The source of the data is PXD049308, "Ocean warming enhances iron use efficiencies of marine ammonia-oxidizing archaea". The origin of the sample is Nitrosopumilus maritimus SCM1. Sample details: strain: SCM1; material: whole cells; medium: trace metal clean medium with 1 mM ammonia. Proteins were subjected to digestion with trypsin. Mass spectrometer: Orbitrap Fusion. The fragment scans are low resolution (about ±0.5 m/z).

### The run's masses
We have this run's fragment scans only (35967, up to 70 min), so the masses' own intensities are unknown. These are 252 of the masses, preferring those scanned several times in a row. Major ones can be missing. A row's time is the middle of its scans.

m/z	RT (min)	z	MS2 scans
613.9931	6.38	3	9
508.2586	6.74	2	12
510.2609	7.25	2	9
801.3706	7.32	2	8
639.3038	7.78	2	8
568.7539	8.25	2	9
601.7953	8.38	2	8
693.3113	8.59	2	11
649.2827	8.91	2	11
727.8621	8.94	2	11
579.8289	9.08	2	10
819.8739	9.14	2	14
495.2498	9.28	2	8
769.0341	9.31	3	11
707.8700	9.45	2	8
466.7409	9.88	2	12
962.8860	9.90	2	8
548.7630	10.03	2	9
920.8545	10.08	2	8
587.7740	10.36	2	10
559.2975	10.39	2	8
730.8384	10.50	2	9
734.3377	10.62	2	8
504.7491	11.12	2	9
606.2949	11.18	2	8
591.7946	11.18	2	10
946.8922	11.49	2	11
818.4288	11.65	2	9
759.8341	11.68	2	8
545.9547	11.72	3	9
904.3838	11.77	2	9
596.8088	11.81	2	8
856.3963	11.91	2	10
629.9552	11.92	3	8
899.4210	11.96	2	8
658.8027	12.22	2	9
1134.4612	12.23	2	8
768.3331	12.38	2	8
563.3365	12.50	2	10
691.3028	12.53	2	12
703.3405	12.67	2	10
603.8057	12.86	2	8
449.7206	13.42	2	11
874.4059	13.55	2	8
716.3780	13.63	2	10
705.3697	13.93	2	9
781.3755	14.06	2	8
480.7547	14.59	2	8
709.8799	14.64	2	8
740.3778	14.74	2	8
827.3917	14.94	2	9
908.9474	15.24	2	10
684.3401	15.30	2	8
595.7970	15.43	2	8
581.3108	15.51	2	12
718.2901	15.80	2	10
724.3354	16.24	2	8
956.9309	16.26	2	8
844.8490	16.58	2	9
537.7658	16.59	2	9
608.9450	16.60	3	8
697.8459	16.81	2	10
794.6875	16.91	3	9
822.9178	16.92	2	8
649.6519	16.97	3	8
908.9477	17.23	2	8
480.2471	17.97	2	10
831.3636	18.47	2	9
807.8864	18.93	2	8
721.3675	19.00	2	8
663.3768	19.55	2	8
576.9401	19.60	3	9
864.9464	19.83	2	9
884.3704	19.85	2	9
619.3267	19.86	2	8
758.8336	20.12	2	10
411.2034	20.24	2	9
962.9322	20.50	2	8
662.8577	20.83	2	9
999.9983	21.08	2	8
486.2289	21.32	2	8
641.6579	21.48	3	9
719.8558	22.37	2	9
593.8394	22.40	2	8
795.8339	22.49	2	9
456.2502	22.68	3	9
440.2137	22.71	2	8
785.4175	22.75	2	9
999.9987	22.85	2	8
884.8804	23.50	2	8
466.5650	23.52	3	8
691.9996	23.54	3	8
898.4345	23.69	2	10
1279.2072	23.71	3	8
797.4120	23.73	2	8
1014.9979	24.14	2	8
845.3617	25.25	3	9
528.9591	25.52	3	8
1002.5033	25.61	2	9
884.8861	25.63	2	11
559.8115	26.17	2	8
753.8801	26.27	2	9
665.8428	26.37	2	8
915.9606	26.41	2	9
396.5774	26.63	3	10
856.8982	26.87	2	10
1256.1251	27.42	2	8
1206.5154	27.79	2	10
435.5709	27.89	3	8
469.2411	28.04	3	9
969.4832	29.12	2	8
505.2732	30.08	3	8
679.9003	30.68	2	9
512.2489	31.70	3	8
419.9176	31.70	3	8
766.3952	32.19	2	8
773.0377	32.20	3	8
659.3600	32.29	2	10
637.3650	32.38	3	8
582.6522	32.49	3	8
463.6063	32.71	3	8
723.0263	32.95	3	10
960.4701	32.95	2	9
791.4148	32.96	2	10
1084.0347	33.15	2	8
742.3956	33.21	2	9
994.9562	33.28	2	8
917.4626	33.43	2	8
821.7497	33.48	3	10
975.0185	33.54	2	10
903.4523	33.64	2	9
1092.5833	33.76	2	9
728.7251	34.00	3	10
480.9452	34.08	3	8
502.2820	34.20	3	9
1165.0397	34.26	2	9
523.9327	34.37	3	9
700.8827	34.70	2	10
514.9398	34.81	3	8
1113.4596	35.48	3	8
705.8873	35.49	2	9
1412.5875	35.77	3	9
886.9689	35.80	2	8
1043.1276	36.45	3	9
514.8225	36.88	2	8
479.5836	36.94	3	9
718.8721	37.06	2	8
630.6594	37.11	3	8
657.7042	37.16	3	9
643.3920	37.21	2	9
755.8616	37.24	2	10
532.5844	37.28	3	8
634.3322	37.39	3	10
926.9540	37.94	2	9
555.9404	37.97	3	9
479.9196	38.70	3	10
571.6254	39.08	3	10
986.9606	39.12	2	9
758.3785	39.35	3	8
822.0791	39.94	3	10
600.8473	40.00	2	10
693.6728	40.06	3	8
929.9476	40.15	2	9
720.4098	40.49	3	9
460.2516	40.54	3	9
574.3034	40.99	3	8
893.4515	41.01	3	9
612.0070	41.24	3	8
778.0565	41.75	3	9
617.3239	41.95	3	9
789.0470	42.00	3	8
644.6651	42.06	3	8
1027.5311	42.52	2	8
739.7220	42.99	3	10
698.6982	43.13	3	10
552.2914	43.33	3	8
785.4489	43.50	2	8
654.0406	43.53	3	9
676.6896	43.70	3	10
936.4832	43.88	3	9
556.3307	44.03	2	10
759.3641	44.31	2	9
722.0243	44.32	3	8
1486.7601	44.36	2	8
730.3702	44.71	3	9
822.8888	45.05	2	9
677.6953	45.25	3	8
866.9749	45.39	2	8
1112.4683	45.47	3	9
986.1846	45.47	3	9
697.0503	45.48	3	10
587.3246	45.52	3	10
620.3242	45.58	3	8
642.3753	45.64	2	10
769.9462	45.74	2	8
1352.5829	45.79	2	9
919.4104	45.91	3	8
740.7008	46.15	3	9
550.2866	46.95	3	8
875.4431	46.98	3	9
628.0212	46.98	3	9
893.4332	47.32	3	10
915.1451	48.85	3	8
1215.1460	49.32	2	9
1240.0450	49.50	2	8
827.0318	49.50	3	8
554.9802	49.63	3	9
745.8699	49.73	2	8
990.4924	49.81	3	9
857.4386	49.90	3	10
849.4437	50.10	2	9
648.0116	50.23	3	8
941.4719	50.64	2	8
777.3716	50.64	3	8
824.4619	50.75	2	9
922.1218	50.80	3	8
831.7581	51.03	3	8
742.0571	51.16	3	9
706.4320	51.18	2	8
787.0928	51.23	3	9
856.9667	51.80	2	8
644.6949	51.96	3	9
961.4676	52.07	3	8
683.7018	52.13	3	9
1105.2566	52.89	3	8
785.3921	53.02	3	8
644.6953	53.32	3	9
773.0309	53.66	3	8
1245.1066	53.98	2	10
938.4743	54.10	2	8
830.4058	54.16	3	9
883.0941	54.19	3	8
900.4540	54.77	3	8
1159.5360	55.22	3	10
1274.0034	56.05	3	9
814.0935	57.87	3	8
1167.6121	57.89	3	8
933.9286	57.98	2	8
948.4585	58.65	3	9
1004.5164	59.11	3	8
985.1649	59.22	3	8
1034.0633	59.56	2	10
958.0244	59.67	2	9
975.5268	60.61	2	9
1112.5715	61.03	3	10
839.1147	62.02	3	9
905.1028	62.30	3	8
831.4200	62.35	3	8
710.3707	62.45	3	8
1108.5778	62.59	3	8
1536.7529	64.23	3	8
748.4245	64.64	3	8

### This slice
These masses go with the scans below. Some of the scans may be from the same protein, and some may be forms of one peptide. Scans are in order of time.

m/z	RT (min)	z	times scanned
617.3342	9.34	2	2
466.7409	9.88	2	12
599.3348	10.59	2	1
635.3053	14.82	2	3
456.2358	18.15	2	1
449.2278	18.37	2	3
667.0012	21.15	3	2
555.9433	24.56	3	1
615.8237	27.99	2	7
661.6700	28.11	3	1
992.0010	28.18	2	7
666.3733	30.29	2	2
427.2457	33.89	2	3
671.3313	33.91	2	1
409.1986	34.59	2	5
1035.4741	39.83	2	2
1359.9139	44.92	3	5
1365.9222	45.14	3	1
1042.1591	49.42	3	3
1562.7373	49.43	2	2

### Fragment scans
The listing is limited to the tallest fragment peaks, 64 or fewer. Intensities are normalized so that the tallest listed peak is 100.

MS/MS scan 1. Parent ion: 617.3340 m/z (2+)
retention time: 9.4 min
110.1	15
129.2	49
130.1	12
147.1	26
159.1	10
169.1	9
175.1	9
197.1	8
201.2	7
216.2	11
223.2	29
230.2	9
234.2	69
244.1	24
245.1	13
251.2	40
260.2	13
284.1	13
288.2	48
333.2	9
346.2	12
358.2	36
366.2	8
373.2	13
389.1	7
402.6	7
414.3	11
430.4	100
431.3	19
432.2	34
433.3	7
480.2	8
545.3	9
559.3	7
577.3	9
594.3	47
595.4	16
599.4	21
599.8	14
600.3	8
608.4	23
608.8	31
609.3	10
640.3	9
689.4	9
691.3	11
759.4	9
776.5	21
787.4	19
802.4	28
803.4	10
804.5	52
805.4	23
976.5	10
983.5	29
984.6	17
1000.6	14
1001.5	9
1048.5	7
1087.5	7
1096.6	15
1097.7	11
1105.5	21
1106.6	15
Assignments:
147.1 → y1 +K
234.2 → y2 +S
333.2 → y3 +V
430.4 → y4 +P
640.3 → y6 +PI
983.5 → y9 +DNN
1096.6 → y10 +L
251.2 → b2 +HL
366.2 → b3 +D
480.2 → b4 +N
594.3 → b5 +N
691.3 → b6 +P
804.5 → b7 +I
402.6 → b7 2+
1000.6 → b9 +PV
1087.5 → b10 +S
129.2 → y1-H2O
216.2 → y2-H2O
577.3 → b5-NH3
787.4 → b7-NH3
223.2 → a2
776.5 → a7
608.4 → precursor-H2O 2+
431.3 → y4 13C
595.4 → b5 13C
805.4 → b7 13C
984.6 → y9 13C
1001.5 → b9 13C
1097.7 → y10 13C
Assignment: HLDNNPIPVSK
Confidence in the match: secure

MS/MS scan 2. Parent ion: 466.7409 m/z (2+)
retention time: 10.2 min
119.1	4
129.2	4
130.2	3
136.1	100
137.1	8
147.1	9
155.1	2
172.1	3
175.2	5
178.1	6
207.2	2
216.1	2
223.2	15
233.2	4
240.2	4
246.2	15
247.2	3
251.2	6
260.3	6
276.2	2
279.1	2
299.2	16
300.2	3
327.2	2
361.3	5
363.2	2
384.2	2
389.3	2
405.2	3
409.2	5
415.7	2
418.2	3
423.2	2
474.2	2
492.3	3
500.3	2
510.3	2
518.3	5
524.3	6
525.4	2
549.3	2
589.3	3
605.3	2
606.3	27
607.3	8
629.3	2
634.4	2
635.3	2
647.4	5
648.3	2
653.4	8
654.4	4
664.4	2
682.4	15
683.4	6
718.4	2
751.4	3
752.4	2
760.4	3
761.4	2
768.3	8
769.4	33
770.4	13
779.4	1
Assignments:
147.1 → y1 +K
260.3 → y2 +I
361.3 → y3 +T
524.3 → y4 +Y
682.4 → y6 +GT
769.4 → y7 +S
251.2 → b2 +YS
409.2 → b4 +GT
129.2 → y1-H2O
751.4 → y7-H2O
233.2 → b2-H2O
768.3 → b7-H2O
223.2 → a2
525.4 → y4 13C
683.4 → y6 13C
770.4 → y7 13C
Assignment: YSGTYTIK
Confidence in the match: secure

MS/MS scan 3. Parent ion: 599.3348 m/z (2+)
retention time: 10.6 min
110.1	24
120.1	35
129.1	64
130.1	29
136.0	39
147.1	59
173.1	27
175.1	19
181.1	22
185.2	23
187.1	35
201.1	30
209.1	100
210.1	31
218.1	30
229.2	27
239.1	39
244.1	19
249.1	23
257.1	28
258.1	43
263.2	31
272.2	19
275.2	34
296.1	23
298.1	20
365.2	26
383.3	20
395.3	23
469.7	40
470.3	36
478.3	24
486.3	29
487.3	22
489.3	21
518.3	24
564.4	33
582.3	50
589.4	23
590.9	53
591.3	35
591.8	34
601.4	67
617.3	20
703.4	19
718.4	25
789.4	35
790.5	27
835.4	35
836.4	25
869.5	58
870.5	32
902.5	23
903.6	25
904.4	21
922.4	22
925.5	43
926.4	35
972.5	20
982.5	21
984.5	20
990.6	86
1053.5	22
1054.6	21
Assignments:
147.1 → y1 +K
518.3 → y5
902.5 → y9
209.1 → b2 +AH
296.1 → b3 +S
383.3 → b4 +S
129.1 → y1-H2O
229.2 → y2-NH3
972.5 → y10-NH3
365.2 → b4-H2O
478.3 → b5-H2O
181.1 → a2
110.1 → imm H
Assignment: AHSSIAITGNVK
Confidence in the match: probable

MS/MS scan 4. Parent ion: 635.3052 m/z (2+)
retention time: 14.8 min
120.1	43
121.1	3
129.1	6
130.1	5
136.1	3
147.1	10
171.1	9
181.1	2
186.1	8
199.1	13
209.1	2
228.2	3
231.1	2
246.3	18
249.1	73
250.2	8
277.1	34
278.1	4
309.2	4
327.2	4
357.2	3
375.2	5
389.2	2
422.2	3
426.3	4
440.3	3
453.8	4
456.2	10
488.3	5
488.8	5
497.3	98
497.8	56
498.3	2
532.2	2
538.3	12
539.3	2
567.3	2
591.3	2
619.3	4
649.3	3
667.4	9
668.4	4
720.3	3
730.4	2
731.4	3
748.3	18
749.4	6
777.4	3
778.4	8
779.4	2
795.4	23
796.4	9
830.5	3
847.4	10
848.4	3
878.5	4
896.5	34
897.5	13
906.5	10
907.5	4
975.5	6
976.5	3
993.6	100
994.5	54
Assignments:
147.1 → y1 +K
246.3 → y2 +V
375.2 → y3 +E
538.3 → y4 +Y
667.4 → y5 +E
795.4 → y6 +Q
896.5 → y7 +T
993.6 → y8 +P
497.3 → y8 2+
277.1 → b2 +FE
129.1 → y1-H2O
228.2 → y2-H2O
357.2 → y3-H2O
649.3 → y5-H2O
777.4 → y6-H2O
778.4 → y6-NH3
975.5 → y8-H2O
249.1 → a2
136.1 → imm Y
539.3 → y4 13C
668.4 → y5 13C
779.4 → y6-NH3 13C
796.4 → y6 13C
897.5 → y7 13C
994.5 → y8 13C
Assignment: FEPTQEYEVK
Confidence in the match: secure

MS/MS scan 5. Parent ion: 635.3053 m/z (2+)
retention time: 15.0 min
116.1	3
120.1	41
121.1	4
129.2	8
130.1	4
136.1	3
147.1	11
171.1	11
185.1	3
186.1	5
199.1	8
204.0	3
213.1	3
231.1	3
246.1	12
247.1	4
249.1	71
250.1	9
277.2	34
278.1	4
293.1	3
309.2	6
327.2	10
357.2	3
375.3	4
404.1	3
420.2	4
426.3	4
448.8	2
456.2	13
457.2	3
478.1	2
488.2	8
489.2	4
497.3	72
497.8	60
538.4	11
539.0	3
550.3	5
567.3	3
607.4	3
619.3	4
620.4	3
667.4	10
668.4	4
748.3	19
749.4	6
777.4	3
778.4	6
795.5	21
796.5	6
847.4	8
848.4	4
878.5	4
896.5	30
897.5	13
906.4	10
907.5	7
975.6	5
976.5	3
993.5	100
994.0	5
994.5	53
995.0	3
The same precursor as scan 4 and at about the same time. The peaks in common include that scan's y2, y3, y4, y5, y6, y7, y8 and y8 2+.
Assignments:
147.1 → y1 +K
246.1 → y2 +V
375.3 → y3 +E
538.4 → y4 +Y
667.4 → y5 +E
795.5 → y6 +Q
896.5 → y7 +T
448.8 → y7 2+
993.5 → y8 +P
497.3 → y8 2+
277.2 → b2 +FE
129.2 → y1-H2O
777.4 → y6-H2O
778.4 → y6-NH3
975.6 → y8-H2O
488.2 → y8-H2O 2+
249.1 → a2
136.1 → imm Y
668.4 → y5 13C
796.5 → y6 13C
897.5 → y7 13C
Assignment: FEPTQEYEVK
Confidence in the match: secure

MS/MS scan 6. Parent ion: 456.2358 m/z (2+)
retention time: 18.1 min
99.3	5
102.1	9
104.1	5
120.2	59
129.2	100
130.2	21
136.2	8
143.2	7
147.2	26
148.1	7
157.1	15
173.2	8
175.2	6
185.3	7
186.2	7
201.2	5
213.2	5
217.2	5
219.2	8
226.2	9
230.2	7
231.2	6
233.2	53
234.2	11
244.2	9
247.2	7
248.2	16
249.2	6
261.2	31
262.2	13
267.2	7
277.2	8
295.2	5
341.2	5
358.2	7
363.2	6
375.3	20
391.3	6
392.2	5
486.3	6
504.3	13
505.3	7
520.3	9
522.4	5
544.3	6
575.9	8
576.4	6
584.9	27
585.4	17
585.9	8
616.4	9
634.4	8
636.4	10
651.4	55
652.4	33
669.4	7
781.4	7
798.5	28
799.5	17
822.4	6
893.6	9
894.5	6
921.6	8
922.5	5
Assignments:
147.2 → y1 +K
375.3 → y3 +NN
504.3 → y4 +E
651.4 → y5 +F
798.5 → y6 +F
129.2 → y1-H2O
358.2 → y3-NH3
486.3 → y4-H2O
781.4 → y6-NH3
233.2 → a2
244.2 → y2-NH3 or b2-NH3
261.2 → y2 or b2
120.2 → imm F
799.5 → y6 13C
Assignment: IFFENNK
Confidence in the match: secure

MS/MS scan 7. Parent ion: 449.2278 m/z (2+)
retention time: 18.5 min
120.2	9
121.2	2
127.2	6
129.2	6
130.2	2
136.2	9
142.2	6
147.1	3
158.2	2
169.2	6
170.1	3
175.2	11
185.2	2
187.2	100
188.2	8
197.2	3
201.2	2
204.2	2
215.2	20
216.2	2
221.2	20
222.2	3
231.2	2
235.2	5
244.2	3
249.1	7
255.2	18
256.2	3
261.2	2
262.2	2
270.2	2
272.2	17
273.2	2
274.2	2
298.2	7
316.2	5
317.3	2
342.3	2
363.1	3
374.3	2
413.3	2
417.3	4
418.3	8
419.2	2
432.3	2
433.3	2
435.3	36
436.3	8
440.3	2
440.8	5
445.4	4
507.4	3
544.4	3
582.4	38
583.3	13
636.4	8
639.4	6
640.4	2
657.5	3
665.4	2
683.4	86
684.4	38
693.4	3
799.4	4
Assignments:
175.2 → y1 +R
272.2 → y2 +P
435.3 → y3 +Y
582.4 → y4 +F
683.4 → y5 +T
215.2 → b2 +DV
316.2 → b3 +T
255.2 → y2-NH3
417.3 → y3-H2O
418.3 → y3-NH3
665.4 → y5-H2O
197.2 → b2-H2O
298.2 → b3-H2O
445.4 → b4-H2O
187.2 → a2
440.3 → precursor-H2O 2+
120.2 → imm F
136.2 → imm Y
419.2 → y3-NH3 13C
436.3 → y3 13C
583.3 → y4 13C
684.4 → y5 13C
Assignment: DVTFYPR
Confidence in the match: secure

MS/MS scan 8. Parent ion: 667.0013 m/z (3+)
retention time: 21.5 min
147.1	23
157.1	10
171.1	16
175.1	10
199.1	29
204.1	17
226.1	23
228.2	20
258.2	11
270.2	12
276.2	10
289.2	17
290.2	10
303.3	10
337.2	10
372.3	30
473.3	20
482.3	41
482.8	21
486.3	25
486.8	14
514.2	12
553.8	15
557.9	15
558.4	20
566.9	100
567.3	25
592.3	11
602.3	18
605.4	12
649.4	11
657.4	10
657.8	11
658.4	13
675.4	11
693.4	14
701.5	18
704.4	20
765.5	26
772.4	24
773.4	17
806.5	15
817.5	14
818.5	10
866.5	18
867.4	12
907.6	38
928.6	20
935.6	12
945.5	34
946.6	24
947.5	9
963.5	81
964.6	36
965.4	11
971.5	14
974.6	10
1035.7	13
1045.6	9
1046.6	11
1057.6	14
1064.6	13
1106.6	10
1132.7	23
Assignments:
147.1 → y1 +K
372.3 → y3 +PQ
473.3 → y4 +T
765.5 → y6 +YE
866.5 → y7 +T
963.5 → y8 +P
482.3 → y8 2+
1064.6 → y9 +T
228.2 → b2 +VQ
701.5 → b7
772.4 → b8 +A
935.6 → b9 +Y
567.3 → b11 2+ +TP
258.2 → y2-NH3
945.5 → y8-H2O
558.4 → b11-H2O 2+
602.3 → y5 or b6
867.4 → y7 13C
946.6 → y8-H2O 13C
964.6 → y8 13C
Assignment: VQLM[+15.9949]GGVAYTPTYETPQK
Confidence in the match: secure

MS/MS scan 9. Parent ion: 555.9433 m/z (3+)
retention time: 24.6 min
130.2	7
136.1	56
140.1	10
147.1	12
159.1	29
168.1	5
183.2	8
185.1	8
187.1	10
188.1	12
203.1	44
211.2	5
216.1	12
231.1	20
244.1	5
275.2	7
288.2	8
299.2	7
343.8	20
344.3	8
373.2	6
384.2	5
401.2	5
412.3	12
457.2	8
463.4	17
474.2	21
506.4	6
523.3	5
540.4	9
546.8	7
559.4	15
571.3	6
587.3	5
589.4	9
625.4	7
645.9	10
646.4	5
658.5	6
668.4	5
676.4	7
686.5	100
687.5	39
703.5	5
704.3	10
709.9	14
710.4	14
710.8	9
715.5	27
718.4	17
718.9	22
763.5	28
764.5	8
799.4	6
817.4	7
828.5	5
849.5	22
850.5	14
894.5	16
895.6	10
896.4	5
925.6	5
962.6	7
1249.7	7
Assignments:
147.1 → y1 +K
275.2 → y2 +K
589.4 → y5 +SNL
686.5 → y6 +P
343.8 → y6 2+
849.5 → y7 +Y
962.6 → y8 +L
1249.7 → y11 +GDD
625.4 → y11 2+
718.4 → y12 2+ +W
231.1 → b2 +TE
474.2 → b4 +WG
704.3 → b6 +DD
817.4 → b7 +L
130.2 → y1-NH3
668.4 → y6-H2O
571.3 → b5-H2O
799.4 → b7-H2O
203.1 → a2
136.1 → imm Y
159.1 → imm W
687.5 → y6 13C
850.5 → y7 13C
Assignment: TEWGDDLYPSNLKK
Confidence in the match: secure

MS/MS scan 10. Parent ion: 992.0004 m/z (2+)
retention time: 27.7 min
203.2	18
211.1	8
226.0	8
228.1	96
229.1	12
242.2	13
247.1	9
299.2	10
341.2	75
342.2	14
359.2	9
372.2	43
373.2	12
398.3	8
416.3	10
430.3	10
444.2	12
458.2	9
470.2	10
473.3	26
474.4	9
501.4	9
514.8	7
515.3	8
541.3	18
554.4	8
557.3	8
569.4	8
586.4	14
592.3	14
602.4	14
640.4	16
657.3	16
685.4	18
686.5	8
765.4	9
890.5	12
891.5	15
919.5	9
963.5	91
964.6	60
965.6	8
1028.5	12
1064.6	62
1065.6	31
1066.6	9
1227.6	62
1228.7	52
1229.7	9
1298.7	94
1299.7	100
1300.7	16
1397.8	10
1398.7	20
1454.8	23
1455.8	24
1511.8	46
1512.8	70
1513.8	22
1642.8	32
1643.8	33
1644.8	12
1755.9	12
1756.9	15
Relative to scan 8, the neutral mass is about 16.00 Da lighter. Shared peaks include that scan's b2, y3, y4, y6, y8 and y9. Moved by the same mass: that scan's b7 to 685.4, b9 to 919.5.
Assignments:
372.2 → y3 +PQK
473.3 → y4 +T
602.4 → y5 +E
765.4 → y6 +Y
963.5 → y8 +PT
1064.6 → y9 +T
1227.6 → y10 +Y
1298.7 → y11 +A
1397.8 → y12 +V
1454.8 → y13 +G
1511.8 → y14 +G
1642.8 → y15 +M
1755.9 → y16 +L
228.1 → b2 +VQ
341.2 → b3 +L
586.4 → b6 +MGG
685.4 → b7 +V
919.5 → b9 +AY
211.1 → b2-NH3
569.4 → b6-NH3
501.4 → a5
657.3 → a7
891.5 → a9
373.2 → y3 13C
474.4 → y4 13C
686.5 → b7 13C
964.6 → y8 13C
1065.6 → y9 13C
1228.7 → y10 13C
1455.8 → y13 13C
1643.8 → y15 13C
1756.9 → y16 13C
Assignment: VQLMGGVAYTPTYETPQK
Confidence in the match: secure

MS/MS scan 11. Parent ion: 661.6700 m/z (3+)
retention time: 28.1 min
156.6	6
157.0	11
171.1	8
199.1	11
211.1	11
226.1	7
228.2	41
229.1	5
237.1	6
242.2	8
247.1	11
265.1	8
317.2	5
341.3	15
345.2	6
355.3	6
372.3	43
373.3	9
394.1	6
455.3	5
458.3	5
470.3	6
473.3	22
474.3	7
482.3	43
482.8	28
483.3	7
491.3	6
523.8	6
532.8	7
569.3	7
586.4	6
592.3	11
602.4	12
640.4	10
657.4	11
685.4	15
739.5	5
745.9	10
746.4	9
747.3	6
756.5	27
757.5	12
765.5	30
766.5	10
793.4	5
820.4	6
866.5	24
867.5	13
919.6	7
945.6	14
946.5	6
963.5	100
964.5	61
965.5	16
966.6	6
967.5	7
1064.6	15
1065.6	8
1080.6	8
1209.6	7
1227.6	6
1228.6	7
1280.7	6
The same neutral mass as scan 10, in a different charge state and at about the same time. Shared peaks include scan 10's b9, y3, y4, y5, y6, y8, y9 and y10.
Assignments:
372.3 → y3 +PQK
473.3 → y4 +T
602.4 → y5 +E
765.5 → y6 +Y
866.5 → y7 +T
963.5 → y8 +P
482.3 → y8 2+
1064.6 → y9 +T
532.8 → y9 2+
1227.6 → y10 +Y
228.2 → b2 +VQ
341.3 → b3 +L
171.1 → b3 2+
586.4 → b6 +MGG
685.4 → b7 +V
919.6 → b9 +AY
355.3 → y3-NH3
945.6 → y8-H2O
1209.6 → y10-H2O
1280.7 → y11-H2O
211.1 → b2-NH3
569.3 → b6-NH3
739.5 → b8-NH3
657.4 → a7
756.5 → b8 or y14 2+
373.3 → y3 13C
474.3 → y4 13C
766.5 → y6 13C
867.5 → y7 13C
964.5 → y8 13C
1065.6 → y9 13C
Assignment: VQLMGGVAYTPTYETPQK
Confidence in the match: secure

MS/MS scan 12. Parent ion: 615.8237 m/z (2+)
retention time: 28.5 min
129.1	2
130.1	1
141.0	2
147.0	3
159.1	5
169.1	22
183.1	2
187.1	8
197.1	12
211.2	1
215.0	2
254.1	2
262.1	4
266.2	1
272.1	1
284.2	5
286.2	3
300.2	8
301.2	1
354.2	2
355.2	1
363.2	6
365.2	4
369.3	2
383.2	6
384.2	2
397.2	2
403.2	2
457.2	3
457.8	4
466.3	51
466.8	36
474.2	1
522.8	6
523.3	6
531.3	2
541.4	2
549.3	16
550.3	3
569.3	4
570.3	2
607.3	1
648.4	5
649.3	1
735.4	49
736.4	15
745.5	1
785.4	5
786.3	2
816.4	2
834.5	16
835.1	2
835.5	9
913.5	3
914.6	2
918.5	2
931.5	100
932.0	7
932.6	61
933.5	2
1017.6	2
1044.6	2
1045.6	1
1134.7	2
Assignments:
147.0 → y1 +K
262.1 → y2 +D
363.2 → y3 +T
549.3 → y4 +W
648.4 → y5 +V
735.4 → y6 +S
834.5 → y7 +V
931.5 → y8 +P
466.3 → y8 2+
1044.6 → y9 +I
522.8 → y9 2+
187.1 → b2 +AD
300.2 → b3 +I
397.2 → b4 +P
531.3 → y4-H2O
913.5 → y8-H2O
457.2 → y8-H2O 2+
169.1 → b2-H2O
550.3 → y4 13C
649.3 → y5 13C
736.4 → y6 13C
1045.6 → y9 13C
Assignment: ADIPVSVWTDK
Confidence in the match: secure

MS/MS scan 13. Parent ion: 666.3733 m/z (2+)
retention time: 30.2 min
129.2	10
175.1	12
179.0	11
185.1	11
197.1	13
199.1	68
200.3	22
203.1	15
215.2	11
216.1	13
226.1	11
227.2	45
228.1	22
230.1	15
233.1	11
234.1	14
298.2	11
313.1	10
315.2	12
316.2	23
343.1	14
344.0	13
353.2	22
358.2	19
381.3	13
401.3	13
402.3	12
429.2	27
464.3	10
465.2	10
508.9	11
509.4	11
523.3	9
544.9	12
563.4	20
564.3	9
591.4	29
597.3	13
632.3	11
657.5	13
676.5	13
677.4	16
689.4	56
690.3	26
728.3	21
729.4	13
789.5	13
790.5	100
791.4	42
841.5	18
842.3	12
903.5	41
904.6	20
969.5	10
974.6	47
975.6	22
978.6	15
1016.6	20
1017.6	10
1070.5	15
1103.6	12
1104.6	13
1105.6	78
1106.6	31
Assignments:
175.1 → y1 +R
402.3 → y3 +NI
632.3 → y5 +TE
689.4 → y6 +G
790.5 → y7 +T
903.5 → y8 +L
974.6 → y9 +A
1105.6 → y10 +M
227.2 → b2 +LI
358.2 → b3 +M
429.2 → b4 +A
199.1 → a2
401.3 → a4
1016.6 → a10
657.5 → precursor-H2O 2+
690.3 → y6 13C
791.4 → y7 13C
904.6 → y8 13C
975.6 → y9 13C
1106.6 → y10 13C
Assignment: LIMALTGTENIR
Confidence in the match: secure

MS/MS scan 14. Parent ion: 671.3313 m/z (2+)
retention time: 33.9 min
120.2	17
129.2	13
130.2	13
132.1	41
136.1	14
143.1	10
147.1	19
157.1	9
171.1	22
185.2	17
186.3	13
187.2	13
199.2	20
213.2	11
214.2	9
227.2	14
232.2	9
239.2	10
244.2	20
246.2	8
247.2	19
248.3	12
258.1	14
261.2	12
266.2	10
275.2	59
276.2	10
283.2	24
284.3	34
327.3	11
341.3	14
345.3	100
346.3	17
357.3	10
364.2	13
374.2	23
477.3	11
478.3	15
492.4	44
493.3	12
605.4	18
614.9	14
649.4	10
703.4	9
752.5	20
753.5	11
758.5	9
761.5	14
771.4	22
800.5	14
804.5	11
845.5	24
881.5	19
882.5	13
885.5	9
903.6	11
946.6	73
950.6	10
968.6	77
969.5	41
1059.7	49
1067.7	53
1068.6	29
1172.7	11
Assignments:
147.1 → y1 +K
248.3 → y2 +T
345.3 → y3 +P
492.4 → y4 +F
605.4 → y5 +I
752.5 → y6 +F
881.5 → y7 +E
968.6 → y8 +S
1067.7 → y9 +V
275.2 → b2 +NC[+57.0215]
374.2 → b3 +V
129.2 → y1-H2O
327.3 → y3-H2O
950.6 → y8-H2O
258.1 → b2-NH3
247.2 → a2
120.2 → imm F
493.3 → y4 13C
753.5 → y6 13C
882.5 → y7 13C
969.5 → y8 13C
1068.6 → y9 13C
Assignment: NC[+57.0215]VSEFIFPTK
Confidence in the match: secure

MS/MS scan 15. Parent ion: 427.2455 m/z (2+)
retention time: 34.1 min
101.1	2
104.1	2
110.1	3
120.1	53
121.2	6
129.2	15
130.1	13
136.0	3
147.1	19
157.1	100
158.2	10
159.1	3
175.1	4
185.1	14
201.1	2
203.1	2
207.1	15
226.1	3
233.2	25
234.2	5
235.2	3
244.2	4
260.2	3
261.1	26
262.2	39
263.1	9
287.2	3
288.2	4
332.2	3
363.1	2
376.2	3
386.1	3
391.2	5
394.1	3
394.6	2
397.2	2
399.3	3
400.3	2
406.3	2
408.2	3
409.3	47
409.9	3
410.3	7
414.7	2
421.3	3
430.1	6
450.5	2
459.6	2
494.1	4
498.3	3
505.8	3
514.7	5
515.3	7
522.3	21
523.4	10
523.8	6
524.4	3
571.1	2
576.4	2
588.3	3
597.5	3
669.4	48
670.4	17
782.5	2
Assignments:
147.1 → y1 +K
262.2 → y2 +D
409.3 → y3 +F
522.3 → y4 +L
669.4 → y5 +F
782.5 → y6 +I
185.1 → b2 +AI
332.2 → b3 +F
129.2 → y1-H2O
244.2 → y2-H2O
391.2 → y3-H2O
157.1 → a2
120.1 → imm F
670.4 → y5 13C
Assignment: AIFLFDK
Confidence in the match: secure

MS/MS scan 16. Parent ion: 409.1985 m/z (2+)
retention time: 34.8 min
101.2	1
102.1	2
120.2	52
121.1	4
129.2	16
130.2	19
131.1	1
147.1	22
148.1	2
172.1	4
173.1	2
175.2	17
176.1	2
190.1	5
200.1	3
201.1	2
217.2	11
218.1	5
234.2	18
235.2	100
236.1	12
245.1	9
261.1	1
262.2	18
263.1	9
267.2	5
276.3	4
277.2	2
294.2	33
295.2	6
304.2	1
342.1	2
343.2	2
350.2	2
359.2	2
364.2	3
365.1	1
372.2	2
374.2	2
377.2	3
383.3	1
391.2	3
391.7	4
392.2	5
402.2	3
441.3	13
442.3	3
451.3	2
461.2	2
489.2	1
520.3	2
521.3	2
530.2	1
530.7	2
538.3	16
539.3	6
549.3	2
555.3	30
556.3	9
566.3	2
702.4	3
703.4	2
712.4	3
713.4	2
Assignments: nothing assigned
Assignment: no reliable match

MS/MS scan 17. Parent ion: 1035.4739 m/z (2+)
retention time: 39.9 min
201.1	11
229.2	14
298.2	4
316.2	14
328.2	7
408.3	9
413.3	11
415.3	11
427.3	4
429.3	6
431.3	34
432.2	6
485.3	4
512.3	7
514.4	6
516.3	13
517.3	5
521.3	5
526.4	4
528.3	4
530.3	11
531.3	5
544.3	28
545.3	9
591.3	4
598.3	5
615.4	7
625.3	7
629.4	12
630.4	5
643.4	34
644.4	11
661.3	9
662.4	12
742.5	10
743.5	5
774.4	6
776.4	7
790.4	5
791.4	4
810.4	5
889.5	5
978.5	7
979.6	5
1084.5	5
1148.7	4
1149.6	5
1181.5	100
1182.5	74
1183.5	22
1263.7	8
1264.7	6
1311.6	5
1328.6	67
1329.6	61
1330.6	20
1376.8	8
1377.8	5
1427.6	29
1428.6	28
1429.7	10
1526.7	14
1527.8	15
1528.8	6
Assignments:
408.3 → y3 +C[+57.0215]TK
521.3 → y4 +I
810.4 → y6 +C[+57.0215]E
1084.5 → y8 +C[+57.0215]N
1181.5 → y9 +P
591.3 → y9 2+
1328.6 → y10 +F
1427.6 → y11 +V
1526.7 → y12 +V
229.2 → b2 +DL
316.2 → b3 +S
431.3 → b4 +D
544.3 → b5 +I
643.4 → b6 +V
742.5 → b7 +V
889.5 → b8 +F
1311.6 → y10-NH3
298.2 → b3-H2O
413.3 → b4-H2O
526.4 → b5-H2O
625.3 → b6-H2O
201.1 → a2
516.3 → a5
615.4 → a6
432.2 → b4 13C
545.3 → b5 13C
644.4 → b6 13C
743.5 → b7 13C
1182.5 → y9 13C
1329.6 → y10 13C
1428.6 → y11 13C
1527.8 → y12 13C
Assignment: DLSDIVVFPC[+57.0215]NC[+57.0215]EIC[+57.0215]TK
Confidence in the match: secure

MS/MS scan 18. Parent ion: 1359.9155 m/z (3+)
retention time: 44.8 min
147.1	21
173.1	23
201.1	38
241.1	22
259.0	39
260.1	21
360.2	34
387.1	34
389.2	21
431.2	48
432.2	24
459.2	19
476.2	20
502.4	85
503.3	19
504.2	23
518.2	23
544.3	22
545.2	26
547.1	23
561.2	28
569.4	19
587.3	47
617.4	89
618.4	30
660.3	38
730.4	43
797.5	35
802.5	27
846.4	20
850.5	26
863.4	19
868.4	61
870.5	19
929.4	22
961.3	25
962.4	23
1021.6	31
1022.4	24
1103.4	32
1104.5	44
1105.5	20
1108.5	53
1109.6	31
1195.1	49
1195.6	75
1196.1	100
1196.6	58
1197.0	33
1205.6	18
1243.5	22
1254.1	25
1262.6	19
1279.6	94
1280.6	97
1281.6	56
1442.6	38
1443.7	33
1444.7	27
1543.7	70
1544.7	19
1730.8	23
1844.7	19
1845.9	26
Assignments:
147.1 → y1 +K
360.2 → y3 +NV
431.2 → y4 +A
502.4 → y5 +A
617.4 → y6 +D
730.4 → y7 +L
1021.6 → y9 +C[+57.0215]M
1108.5 → y10 +S
1279.6 → y12 +GN
1442.6 → y13 +Y
1543.7 → y14 +T
1844.7 → y17 +DGE
1195.1 → y22 2+
201.1 → b2 +TV
459.2 → b4 +EE
587.3 → b5 +Q
797.5 → b7 +PI
868.4 → b8 +A
1205.6 → y11-NH3
1262.6 → y12-NH3
569.4 → b5-H2O
850.5 → b8-H2O
173.1 → a2
1243.5 → b11-NH3 or y23-H2O 2+
503.3 → y5 13C
618.4 → y6 13C
1109.6 → y10 13C
1443.7 → y13 13C
1544.7 → y14 13C
1845.9 → y17 13C
Assignment: TVEEQPIAC[+57.0215]TMQWDPMC[+57.0215]GVDGETYGNSC[+57.0215]MLDAANVK
Confidence in the match: secure

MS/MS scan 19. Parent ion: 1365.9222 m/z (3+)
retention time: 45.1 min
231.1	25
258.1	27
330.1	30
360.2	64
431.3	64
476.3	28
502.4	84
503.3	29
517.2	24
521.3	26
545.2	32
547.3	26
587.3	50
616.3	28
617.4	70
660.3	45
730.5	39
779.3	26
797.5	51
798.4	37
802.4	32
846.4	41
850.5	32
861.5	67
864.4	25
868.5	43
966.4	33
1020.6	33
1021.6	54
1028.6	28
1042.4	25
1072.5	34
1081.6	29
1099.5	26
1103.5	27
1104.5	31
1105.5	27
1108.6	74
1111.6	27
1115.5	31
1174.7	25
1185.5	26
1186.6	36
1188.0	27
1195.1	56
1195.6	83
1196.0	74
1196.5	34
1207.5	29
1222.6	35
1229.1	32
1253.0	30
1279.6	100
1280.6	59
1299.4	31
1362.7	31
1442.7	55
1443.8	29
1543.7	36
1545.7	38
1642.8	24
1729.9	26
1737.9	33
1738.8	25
Assignments:
360.2 → y3 +NVK
431.3 → y4 +A
502.4 → y5 +A
617.4 → y6 +D
730.5 → y7 +L
861.5 → y8 +M
1021.6 → y9 +C[+57.0215]
1108.6 → y10 +S
1222.6 → y11 +N
1279.6 → y12 +G
1442.7 → y13 +Y
1543.7 → y14 +T
1729.9 → y16 +GE
1195.1 → y22 2+
330.1 → b3 +TVE
587.3 → b5 +EQ
797.5 → b7 +PI
868.5 → b8 +A
1028.6 → b9 +C[+57.0215]
1111.6 → b10-H2O
503.3 → y5 13C
1280.6 → y12 13C
1443.8 → y13 13C
Assignment: TVEEQPIAC[+57.0215]TM[+15.9949]QWDPMC[+57.0215]GVDGETYGNSC[+57.0215]MLDAANVK selected as M+2
Confidence in the match: favoured
Not ruled out: TVEEQPIAC[+57.0215]TMQWDPM[+15.9949]C[+57.0215]GVDGETYGNSC[+57.0215]MLDAANVK selected as M+2 (outside chance); TVEEQPIAC[+57.0215]TMQW[+15.9949]DPMC[+57.0215]GVDGETYGNSC[+57.0215]MLDAANVK selected as M+2 (outside chance)

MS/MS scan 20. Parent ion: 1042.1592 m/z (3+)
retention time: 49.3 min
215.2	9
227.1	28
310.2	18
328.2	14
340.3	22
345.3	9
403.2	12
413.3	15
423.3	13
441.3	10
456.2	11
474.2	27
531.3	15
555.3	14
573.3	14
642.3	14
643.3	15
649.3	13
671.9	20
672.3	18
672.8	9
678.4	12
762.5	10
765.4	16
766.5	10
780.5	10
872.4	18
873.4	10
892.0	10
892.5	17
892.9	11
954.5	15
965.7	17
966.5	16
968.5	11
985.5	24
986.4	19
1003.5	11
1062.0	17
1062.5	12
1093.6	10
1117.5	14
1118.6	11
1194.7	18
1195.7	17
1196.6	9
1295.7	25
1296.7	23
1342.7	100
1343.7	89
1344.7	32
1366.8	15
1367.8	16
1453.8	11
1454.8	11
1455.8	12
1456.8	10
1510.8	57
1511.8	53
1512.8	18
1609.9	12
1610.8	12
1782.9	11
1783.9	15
Assignments:
474.2 → y4
954.5 → y8
1117.5 → y9 +Y
1455.8 → y12 +IPQ
642.3 → b6
1003.5 → b9 +FTI
310.2 → b3-NH3
872.4 → b8-H2O
985.5 → b9-H2O
671.9 → y11 2+ or b12 2+
892.0 → y15 2+ or b16 2+
1342.7 → y11 or b12
1782.9 → y15 or b16
873.4 → b8-H2O 13C
986.4 → b9-H2O 13C
1118.6 → y9 13C
1456.8 → y12 13C
Assignment: DNPDAEFTIPEIPETIPQYSYDDLVDK
Confidence in the match: probable

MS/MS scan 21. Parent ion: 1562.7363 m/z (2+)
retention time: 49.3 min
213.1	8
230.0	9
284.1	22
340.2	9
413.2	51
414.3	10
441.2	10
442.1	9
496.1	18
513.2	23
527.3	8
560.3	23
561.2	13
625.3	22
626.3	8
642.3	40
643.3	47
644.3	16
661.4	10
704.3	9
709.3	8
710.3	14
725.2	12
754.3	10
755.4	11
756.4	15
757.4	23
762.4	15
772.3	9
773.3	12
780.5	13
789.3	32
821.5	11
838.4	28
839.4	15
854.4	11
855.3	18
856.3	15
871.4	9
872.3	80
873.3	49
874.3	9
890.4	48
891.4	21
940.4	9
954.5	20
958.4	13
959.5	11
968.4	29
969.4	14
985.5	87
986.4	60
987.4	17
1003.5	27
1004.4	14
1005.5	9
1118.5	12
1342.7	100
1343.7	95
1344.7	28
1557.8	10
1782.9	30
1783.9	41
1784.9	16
Same neutral mass as scan 20, at another charge and at about the same time. Recurring here: that scan's b6, b9 and y8.
Assignments:
704.3 → y6
954.5 → y8 +SY
1782.9 → y15
230.0 → b2 +DN
513.2 → b5 +PDA
642.3 → b6 +E
789.3 → b7 +F
890.4 → b8 +T
1003.5 → b9 +I
213.1 → b2-NH3
496.1 → b5-NH3
625.3 → b6-NH3
772.3 → b7-NH3
872.3 → b8-H2O
985.5 → b9-H2O
1342.7 → y11 or b12
626.3 → b6-NH3 13C
873.3 → b8-H2O 13C
891.4 → b8 13C
986.4 → b9-H2O 13C
1004.4 → b9 13C
1783.9 → y15 13C
Assignment: DNPDAEFTIPEIPETIPQYSYDDLVDK
Confidence in the match: probable

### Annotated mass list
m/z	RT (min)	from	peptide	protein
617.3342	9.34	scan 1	HLDNNPIPVSK	Iron-containing alcohol dehydrogenase (A9A1T6)
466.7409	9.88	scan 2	YSGTYTIK	PEFG-CTERM sorting domain-containing protein (A9A455)
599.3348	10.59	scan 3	AHSSIAITGNVK	aspS
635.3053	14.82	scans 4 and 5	FEPTQEYEVK	Uncharacterized protein (A9A4Y3)
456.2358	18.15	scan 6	IFFENNK	tgtA
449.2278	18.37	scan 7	DVTFYPR	aspS
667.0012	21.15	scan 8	VQLM[+15.9949]GGVAYTPTYETPQK	PEFG-CTERM sorting domain-containing protein (A9A455)
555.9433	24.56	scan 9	TEWGDDLYPSNLKK	aspS
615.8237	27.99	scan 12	ADIPVSVWTDK	PEFG-CTERM sorting domain-containing protein (A9A455)
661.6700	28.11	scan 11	VQLMGGVAYTPTYETPQK	PEFG-CTERM sorting domain-containing protein (A9A455)
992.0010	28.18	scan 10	VQLMGGVAYTPTYETPQK	PEFG-CTERM sorting domain-containing protein (A9A455)
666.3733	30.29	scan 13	LIMALTGTENIR	aspS
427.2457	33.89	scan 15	AIFLFDK	tgtA
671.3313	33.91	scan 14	NC[+57.0215]VSEFIFPTK	Iron-containing alcohol dehydrogenase (A9A1T6)
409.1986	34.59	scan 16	unknown	-
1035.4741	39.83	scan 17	DLSDIVVFPC[+57.0215]NC[+57.0215]EIC[+57.0215]TK	tgtA
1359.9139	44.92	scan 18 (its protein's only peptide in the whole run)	TVEEQPIAC[+57.0215]TMQWDPMC[+57.0215]GVDGETYGNSC[+57.0215]MLDAANVK	Protease inhibitor Kazal-type (A9A1G7) (rests on one peptide)
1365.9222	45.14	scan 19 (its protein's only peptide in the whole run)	TVEEQPIAC[+57.0215]TM[+15.9949]QWDPMC[+57.0215]GVDGETYGNSC[+57.0215]MLDAANVK selected as M+2 (site uncertain)	Protease inhibitor Kazal-type (A9A1G7) (rests on one peptide)
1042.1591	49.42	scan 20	DNPDAEFTIPEIPETIPQYSYDDLVDK	aspS
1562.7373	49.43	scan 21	DNPDAEFTIPEIPETIPQYSYDDLVDK	aspS

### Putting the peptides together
- Scans 1 and 14: 2 peptides of Iron-containing alcohol dehydrogenase (Nmar_0161, A9A1T6). These scans cover residues 15-25 and 288-298 of its 311 residues.
- Scans 2, 8, 10, 11 and 12: 3 peptides of PEFG-CTERM sorting domain-containing protein (Nmar_0343, A9A455). These scans cover residues 51-61, 123-130 and 144-161 of its 294 residues.
- Scans 3, 7, 9, 13, 20 and 21: 5 peptides of Aspartate--tRNA(Asp/Asn) ligase (aspS, A9A1D2). These scans cover residues 76-87, 270-296, 304-317 and 411-429 of its 436 residues.
- Scans 6, 15 and 17: 3 peptides of tRNA-guanine(15) transglycosylase (tgtA, A9A4X8). These scans cover residues 267-283, 364-370 and 471-477 of its 507 residues.